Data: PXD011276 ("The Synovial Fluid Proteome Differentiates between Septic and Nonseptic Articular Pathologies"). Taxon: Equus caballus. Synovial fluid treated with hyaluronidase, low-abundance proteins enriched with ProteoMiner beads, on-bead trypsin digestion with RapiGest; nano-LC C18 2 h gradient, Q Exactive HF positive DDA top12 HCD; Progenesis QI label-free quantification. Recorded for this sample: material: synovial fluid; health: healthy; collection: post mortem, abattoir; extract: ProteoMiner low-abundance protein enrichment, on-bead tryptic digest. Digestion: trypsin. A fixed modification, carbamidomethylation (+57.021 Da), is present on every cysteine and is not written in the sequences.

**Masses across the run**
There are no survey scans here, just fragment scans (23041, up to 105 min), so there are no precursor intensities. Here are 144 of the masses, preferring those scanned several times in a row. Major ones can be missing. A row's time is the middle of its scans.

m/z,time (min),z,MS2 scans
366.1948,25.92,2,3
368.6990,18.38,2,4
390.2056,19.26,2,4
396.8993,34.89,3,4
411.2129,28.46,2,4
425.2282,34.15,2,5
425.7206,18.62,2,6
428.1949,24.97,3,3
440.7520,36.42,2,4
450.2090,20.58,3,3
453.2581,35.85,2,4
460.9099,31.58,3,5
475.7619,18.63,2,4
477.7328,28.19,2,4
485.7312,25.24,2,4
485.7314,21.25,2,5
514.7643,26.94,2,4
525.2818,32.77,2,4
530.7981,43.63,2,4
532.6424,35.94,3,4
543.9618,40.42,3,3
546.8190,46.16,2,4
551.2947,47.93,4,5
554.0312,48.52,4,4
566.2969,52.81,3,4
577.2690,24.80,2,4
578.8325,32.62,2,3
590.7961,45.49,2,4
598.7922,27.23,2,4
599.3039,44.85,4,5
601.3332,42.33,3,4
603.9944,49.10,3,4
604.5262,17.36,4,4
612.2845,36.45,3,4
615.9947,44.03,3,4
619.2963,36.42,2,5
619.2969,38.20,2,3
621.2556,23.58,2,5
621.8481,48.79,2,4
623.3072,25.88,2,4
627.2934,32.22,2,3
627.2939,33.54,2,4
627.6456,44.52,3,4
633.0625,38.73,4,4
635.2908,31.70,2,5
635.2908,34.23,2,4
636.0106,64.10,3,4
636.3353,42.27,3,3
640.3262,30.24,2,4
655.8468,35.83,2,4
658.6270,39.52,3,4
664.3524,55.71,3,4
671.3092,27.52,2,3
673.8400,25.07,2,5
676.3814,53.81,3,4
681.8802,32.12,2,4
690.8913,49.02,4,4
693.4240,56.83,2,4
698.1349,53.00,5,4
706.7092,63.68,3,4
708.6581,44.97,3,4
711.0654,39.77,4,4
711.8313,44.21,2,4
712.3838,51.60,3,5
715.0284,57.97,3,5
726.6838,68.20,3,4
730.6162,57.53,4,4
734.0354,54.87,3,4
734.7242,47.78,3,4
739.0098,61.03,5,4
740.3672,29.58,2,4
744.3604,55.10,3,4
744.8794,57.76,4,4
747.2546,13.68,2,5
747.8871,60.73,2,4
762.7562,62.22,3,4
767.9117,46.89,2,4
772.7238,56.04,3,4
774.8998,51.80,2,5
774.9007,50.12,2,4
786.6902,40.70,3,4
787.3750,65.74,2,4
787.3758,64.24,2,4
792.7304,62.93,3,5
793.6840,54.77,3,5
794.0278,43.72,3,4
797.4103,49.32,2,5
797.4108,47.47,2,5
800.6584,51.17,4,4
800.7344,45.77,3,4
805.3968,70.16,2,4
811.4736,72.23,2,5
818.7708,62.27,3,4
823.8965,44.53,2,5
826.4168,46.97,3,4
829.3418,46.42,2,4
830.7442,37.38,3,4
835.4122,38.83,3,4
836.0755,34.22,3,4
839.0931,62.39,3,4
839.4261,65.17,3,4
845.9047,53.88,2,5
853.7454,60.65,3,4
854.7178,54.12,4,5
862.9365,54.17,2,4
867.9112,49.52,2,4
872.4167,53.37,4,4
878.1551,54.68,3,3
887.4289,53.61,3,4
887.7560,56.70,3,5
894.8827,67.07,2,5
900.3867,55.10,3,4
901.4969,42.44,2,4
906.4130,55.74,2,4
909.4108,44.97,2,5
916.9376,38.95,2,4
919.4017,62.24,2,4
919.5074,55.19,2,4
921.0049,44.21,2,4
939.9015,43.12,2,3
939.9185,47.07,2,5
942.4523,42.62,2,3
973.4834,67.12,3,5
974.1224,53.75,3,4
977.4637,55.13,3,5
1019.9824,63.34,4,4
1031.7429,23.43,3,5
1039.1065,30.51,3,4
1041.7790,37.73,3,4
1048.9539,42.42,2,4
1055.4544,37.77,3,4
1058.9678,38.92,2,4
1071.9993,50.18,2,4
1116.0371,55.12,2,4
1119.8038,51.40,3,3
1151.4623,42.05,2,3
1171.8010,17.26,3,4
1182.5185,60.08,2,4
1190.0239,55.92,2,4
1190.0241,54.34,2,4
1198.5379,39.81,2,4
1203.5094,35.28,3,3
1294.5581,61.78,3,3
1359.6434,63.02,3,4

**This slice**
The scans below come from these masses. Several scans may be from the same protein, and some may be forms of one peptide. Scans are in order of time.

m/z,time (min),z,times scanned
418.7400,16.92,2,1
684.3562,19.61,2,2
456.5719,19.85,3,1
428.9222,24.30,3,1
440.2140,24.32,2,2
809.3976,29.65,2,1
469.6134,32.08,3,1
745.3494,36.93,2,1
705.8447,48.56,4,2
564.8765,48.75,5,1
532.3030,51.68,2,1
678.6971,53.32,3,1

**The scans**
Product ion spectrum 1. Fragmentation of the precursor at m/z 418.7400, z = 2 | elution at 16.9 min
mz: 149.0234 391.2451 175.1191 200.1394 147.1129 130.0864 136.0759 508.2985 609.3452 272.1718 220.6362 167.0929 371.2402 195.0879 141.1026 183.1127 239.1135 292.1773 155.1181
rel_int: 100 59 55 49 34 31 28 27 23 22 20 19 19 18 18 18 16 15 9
Assigned peaks:
175.1191 → y1+ +R
272.1718 → y2+ +P
371.2402 → y3+ +V
508.2985 → y4+ +H
609.3452 → y5+ +T
200.1394 → a2+
Best hit: NLTHVPR
Certainty: very strong, 99%
Not ruled out: none in contention
From: Trans-1,2-dihydrobenzene-1,2-diol dehydrogenase (DHDH, A0A5F5PQ51)

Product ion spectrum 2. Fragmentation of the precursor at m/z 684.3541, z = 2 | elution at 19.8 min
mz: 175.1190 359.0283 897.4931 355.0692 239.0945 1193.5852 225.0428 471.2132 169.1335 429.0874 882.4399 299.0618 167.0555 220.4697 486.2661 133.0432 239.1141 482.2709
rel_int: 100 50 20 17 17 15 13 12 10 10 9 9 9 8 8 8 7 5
Assigned peaks:
175.1190 → y1+ +R
486.2661 → y4+ +PVD
897.4931 → y7+ +PWK
471.2132 → b4+
882.4399 → b7+ +PWK
1193.5852 → b10+ +PVD
133.0432 → a1+
Best hit: CPGRPWKPVDR
Certainty: strong, 90%
Not ruled out: none in contention
From: Thiol proteinase inhibitor (KNG1, A0A5F5PUE2)

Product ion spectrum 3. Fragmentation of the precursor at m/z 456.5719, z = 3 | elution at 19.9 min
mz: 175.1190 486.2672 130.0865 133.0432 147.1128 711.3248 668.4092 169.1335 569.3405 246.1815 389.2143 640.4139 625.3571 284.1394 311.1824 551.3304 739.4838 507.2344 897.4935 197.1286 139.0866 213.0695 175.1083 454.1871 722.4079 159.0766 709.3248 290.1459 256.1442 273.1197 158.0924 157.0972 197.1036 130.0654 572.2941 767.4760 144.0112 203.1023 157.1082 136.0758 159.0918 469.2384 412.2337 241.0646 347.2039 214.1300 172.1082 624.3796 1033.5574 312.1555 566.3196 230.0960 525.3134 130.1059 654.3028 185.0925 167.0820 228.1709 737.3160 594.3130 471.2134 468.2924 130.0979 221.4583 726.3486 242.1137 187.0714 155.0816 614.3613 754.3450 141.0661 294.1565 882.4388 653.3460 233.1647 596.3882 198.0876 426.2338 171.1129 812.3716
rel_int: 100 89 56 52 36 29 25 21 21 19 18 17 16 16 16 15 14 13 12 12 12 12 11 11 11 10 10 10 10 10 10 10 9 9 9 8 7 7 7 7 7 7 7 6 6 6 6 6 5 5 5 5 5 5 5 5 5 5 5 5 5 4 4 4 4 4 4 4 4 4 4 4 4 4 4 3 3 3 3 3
The same neutral mass as scan 2, in a different charge state and at about the same time. Recurring here: scan 2's b4+, b7+, y1+, y4+ and y7+.
Assigned peaks:
175.1190 → y1+ +R
290.1459 → y2+ +D
389.2143 → y3+ +V
486.2672 → y4+ +P
614.3613 → y5+ +K
897.4935 → y7+ +PW
471.2134 → b4+
754.3450 → b6+ +PW
882.4388 → b7+ +K
157.1082 → y1-H2O+
158.0924 → y1-NH3+
273.1197 → y2-NH3+
469.2384 → y4-NH3+
454.1871 → b4-NH3+
737.3160 → b6-NH3+
133.0432 → a1+
230.0960 → a2+
726.3486 → a6+
311.1824 → int. PGR
312.1555 → int. PVD
412.2337 → int. PWK
594.3130 → int. PGRPW
722.4079 → int. PGRPWK
159.0918 → W immonium
Best hit: CPGRPWKPVDR
Certainty: very strong, 99%
Not ruled out: none in contention
From: Thiol proteinase inhibitor (KNG1, A0A5F5PUE2)

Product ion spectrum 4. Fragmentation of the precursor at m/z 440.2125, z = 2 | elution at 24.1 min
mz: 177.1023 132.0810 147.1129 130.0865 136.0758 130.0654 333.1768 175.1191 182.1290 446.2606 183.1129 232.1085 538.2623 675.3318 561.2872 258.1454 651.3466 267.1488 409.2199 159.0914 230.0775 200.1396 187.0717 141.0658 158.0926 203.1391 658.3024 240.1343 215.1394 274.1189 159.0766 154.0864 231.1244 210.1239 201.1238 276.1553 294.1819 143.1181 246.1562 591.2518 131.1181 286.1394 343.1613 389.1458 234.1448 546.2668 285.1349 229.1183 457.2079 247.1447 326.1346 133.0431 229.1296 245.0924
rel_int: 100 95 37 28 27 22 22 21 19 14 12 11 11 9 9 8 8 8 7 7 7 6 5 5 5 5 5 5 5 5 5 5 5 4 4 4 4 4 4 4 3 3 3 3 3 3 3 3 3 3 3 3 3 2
Assigned peaks: no ion series assigned
Best hit: not identified

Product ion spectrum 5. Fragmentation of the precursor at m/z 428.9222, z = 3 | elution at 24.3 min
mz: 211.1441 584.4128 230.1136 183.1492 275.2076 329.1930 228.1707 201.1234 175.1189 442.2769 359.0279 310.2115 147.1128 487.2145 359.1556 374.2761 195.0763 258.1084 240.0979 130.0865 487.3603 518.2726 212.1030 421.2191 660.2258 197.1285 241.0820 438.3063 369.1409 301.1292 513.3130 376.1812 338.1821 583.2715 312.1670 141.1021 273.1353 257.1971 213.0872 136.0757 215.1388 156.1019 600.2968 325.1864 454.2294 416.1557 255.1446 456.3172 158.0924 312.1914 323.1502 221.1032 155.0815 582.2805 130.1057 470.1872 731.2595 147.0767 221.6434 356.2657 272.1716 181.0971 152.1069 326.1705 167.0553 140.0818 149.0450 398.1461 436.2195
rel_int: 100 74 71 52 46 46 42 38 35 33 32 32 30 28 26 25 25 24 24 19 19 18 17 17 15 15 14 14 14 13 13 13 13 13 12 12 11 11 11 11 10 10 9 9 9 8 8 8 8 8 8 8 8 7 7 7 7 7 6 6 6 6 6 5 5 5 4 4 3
Assigned peaks:
147.1128 → y1+ +K
275.2076 → y2+ +K
374.2761 → y3+ +V
487.3603 → y4+ +L
584.4128 → y5+ +P
230.1136 → b2+ +TQ
359.1556 → b3+ +E
487.2145 → b4+ +Q
600.2968 → b5+ +L
130.0865 → y1-NH3+
257.1971 → y2-H2O+
356.2657 → y3-H2O+
212.1030 → b2-H2O+
213.0872 → b2-NH3+
470.1872 → b4-NH3+
583.2715 → b5-NH3+
310.2115 → int. PLV
312.1914 → int. LTP
438.3063 → int. PLVK
Best hit: TQEQLTPLVKK
Certainty: very strong, 99%
Not ruled out: none in contention
From: Apolipoprotein A-II (APOA2, P83704)

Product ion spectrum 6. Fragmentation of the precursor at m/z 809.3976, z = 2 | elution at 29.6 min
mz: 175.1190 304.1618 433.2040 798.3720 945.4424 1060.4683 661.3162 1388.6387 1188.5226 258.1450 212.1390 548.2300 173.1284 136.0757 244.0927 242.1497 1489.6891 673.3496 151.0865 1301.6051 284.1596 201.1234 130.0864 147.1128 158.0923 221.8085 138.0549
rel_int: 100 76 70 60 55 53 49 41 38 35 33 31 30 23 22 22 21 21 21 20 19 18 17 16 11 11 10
Assigned peaks:
175.1190 → y1+ +R
304.1618 → y2+ +E
433.2040 → y3+ +E
548.2300 → y4+ +D
661.3162 → y5+ +L
798.3720 → y6+ +H
945.4424 → y7+ +F
1060.4683 → y8+ +D
1188.5226 → y9+ +Q
1301.6051 → y10+ +L
1388.6387 → y11+ +S
1489.6891 → y12+ +T
673.3496 → b6+
158.0923 → y1-NH3+
212.1390 → b2-H2O+
173.1284 → int. SL-CO
201.1234 → int. SL
242.1497 → int. LQ
244.0927 → int. QD
Best hit: KTSLQDFHLDEER
Certainty: very strong, 99%
Not ruled out: none in contention
From: Serpin family F member 1 (SERPINF1, A0A9L0TIY3)

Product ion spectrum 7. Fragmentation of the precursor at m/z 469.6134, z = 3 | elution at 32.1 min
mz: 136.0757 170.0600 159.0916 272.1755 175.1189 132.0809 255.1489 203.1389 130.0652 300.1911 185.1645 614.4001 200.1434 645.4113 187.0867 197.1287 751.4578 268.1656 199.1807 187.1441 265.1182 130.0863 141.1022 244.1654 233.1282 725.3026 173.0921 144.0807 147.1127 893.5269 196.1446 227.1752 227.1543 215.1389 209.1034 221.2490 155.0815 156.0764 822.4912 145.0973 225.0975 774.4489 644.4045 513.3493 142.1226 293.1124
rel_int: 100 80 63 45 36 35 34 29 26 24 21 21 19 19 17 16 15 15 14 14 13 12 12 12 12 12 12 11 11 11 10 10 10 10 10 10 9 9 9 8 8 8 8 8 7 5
Assigned peaks:
147.1127 → y1+ +K
244.1654 → y2+ +P
513.3493 → y4+ +LR
614.4001 → y5+ +T
751.4578 → y6+ +H
822.4912 → y7+ +A
893.5269 → y8+ +A
130.0863 → y1-NH3+
272.1755 → a2+
159.0916 → W immonium
Best hit: WILTAAHTLRPK
Certainty: very strong, 99%
Not ruled out: none in contention
From: Complement C1r subcomponent (C1R, F6Z5L1)

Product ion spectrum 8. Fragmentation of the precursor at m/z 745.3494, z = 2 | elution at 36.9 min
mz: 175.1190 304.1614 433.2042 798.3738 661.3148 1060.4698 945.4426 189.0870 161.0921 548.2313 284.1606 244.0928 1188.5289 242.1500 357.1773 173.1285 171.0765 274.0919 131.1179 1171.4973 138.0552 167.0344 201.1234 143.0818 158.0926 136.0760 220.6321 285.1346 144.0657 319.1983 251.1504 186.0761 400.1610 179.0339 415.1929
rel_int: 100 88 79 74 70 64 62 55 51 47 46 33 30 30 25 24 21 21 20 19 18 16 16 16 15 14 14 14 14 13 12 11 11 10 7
Compared with scan 6, this peptide measures about 128.10 Da lighter. Recurring here: that scan's y2+, y3+, y4+, y5+, y6+, y7+, y8+ and y9+.
Assigned peaks:
175.1190 → y1+ +R
304.1614 → y2+ +E
433.2042 → y3+ +E
548.2313 → y4+ +D
661.3148 → y5+ +L
798.3738 → y6+ +H
945.4426 → y7+ +F
1060.4698 → y8+ +D
1188.5289 → y9+ +Q
189.0870 → b2+ +TS
415.1929 → b7++
158.0926 → y1-NH3+
1171.4973 → y9-NH3+
171.0765 → b2-H2O+
284.1606 → b3-H2O+
161.0921 → a2+
173.1285 → int. SL-CO
201.1234 → int. SL
242.1500 → int. LQ
244.0928 → int. QD
251.1504 → int. HL
285.1346 → int. FH
357.1773 → int. LQD
400.1610 → int. DFH
Best hit: TSLQDFHLDEER
Certainty: very strong, 99%
Not ruled out: none in contention
From: Serpin family F member 1 (SERPINF1, A0A9L0TIY3)

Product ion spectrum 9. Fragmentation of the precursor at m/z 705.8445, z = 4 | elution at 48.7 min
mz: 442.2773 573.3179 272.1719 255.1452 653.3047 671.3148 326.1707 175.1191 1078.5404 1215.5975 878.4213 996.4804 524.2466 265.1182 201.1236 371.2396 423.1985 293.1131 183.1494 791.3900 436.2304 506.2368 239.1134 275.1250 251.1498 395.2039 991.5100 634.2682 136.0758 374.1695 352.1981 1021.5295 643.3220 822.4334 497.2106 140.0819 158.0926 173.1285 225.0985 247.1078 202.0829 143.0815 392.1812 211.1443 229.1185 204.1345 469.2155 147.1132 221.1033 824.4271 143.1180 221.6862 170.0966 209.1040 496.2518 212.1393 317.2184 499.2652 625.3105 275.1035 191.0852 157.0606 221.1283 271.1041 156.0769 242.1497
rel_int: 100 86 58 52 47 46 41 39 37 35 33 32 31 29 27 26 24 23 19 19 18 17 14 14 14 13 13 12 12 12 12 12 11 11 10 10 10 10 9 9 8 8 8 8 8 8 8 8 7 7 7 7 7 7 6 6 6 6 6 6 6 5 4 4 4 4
Assigned peaks:
175.1191 → y1+ +R
272.1719 → y2+ +P
371.2396 → y3+ +V
442.2773 → y4+ +A
573.3179 → y5+ +M
791.3900 → y7+ +SM
878.4213 → y8+ +S
991.5100 → y9+ +L
496.2518 → y9++
1078.5404 → y10+ +S
1215.5975 → y11+ +H
423.1985 → b4+
524.2466 → b5+ +T
671.3148 → b6+ +F
996.4804 → b9+ +PLD
158.0926 → y1-NH3+
255.1452 → y2-NH3+
506.2368 → b5-H2O+
653.3047 → b6-H2O+
395.2039 → a4+
643.3220 → a6+
173.1285 → int. LS-CO
183.1494 → int. PL-CO
201.1236 → int. LS
202.0829 → int. SN
209.1040 → int. AH
211.1443 → int. PL
221.1033 → int. HT-H2O
225.0985 → int. HS
229.1185 → int. DI
239.1134 → int. HT
251.1498 → int. IH
275.1250 → int. HH
326.1707 → int. PLD
352.1981 → int. IHT
499.2652 → int. IHTF
Best hit: GDIHTFPLDLSNSAHHSLSSMMAVPR
Certainty: very strong, 99%
Not ruled out: none in contention
From: Immunoglobulin heavy constant mu (IGHM, H9GZQ9)

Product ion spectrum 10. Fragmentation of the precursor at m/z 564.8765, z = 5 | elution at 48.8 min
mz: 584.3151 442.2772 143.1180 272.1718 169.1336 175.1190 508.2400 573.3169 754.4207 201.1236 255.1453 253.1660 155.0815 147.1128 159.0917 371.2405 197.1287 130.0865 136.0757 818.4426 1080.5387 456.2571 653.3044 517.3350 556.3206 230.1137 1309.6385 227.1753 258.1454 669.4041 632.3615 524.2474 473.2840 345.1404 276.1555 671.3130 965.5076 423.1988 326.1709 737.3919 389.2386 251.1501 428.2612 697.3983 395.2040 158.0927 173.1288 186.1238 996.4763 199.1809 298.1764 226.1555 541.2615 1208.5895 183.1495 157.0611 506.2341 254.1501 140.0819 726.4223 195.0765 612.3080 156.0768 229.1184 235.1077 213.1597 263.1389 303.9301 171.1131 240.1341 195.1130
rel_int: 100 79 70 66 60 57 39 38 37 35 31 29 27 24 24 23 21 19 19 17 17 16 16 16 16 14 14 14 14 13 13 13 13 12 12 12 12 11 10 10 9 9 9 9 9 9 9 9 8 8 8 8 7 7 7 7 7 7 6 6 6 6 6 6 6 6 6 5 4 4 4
The same neutral mass as scan 9, at another charge and at about the same time. The peaks in common include scan 9's b5+, b6+, b9+, y1+, y2+, y3+, y4+ and y5+.
Assigned peaks:
175.1190 → y1+ +R
272.1718 → y2+ +P
371.2405 → y3+ +V
186.1238 → y3++
442.2772 → y4+ +A
573.3169 → y5+ +M
423.1988 → b4+
524.2474 → b5+ +T
671.3130 → b6+ +F
996.4763 → b9+ +PLD
158.0927 → y1-NH3+
255.1453 → y2-NH3+
506.2341 → b5-H2O+
653.3044 → b6-H2O+
258.1454 → a3+
395.2040 → a4+
326.1709 → int. PLD
Best hit: GDIHTFPLDLSNSAHHSLSSMMAVPR
Certainty: strong, 90%
Not ruled out: none in contention
From: Immunoglobulin heavy constant mu (IGHM, H9GZQ9)

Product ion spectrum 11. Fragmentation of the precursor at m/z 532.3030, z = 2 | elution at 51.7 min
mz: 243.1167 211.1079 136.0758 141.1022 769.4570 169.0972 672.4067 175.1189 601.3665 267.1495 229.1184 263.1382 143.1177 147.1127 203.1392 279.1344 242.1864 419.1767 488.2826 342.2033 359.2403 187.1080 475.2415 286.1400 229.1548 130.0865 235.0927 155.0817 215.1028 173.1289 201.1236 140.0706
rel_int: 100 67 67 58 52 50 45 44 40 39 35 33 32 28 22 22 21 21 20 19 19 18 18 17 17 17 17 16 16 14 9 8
Assigned peaks:
175.1189 → y1+ +R
359.2403 → y3+ +AL
488.2826 → y4+ +E
601.3665 → y5+ +I
672.4067 → y6+ +A
769.4570 → y7+ +P
267.1495 → a2+
Best hit: FFPAIEALR
Certainty: very strong, 99%
Not ruled out: none in contention
From: Trans-1,2-dihydrobenzene-1,2-diol dehydrogenase (DHDH, A0A5F5PQ51)

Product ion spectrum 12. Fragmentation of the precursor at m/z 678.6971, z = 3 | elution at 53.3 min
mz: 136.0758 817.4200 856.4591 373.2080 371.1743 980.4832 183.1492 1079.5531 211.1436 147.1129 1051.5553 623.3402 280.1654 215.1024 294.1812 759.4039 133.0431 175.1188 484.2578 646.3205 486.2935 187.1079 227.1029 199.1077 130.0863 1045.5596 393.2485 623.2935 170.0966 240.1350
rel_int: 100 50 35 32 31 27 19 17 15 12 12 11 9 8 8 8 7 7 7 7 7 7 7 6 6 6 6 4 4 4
Assigned peaks:
147.1129 → y1+ +K
373.2080 → y3+ +PE
187.1079 → y3++
486.2935 → y4+ +L
646.3205 → y5+ +C
759.4039 → y6+ +L
856.4591 → y7+ +P
817.4200 → b7+
980.4832 → b8+ +Y
1079.5531 → b9+ +V
130.0863 → y1-NH3+
1051.5553 → a9+
183.1492 → int. PL-CO
199.1077 → int. PE-CO
211.1436 → int. PL
227.1029 → int. PE
371.1743 → int. PLC
484.2578 → int. PLCL
133.0431 → C(cam) immonium
136.0758 → Y immonium
Best hit: RPVTFTDYVVPLCLPEK
Certainty: very strong, 99%
Not ruled out: none in contention
From: Coagulation factor VII (F7, F7ABW7)

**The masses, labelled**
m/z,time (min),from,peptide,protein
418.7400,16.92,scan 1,NLTHVPR,DHDH
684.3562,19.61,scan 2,CPGRPWKPVDR,KNG1
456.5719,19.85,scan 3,CPGRPWKPVDR,KNG1
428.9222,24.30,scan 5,TQEQLTPLVKK,APOA2
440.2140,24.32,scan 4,unknown,-
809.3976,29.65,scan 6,KTSLQDFHLDEER,SERPINF1
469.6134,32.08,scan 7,WILTAAHTLRPK,C1R
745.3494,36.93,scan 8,TSLQDFHLDEER,SERPINF1
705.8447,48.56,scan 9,GDIHTFPLDLSNSAHHSLSSMMAVPR,IGHM
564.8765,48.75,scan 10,GDIHTFPLDLSNSAHHSLSSMMAVPR,IGHM
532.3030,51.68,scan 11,FFPAIEALR,DHDH
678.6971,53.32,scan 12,RPVTFTDYVVPLCLPEK,Coagulation factor VII (F7ABW7)

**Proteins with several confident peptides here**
- Scans 1 and 11: 2 peptides of Trans-1,2-dihydrobenzene-1,2-diol dehydrogenase (DHDH, A0A5F5PQ51). These scans cover residues 128-136 and 157-163 of its 242 residues.
- Scans 6 and 8: 2 peptides of Serpin family F member 1 (SERPINF1, A0A9L0TIY3). These scans cover residues 234-246 of its 426 residues.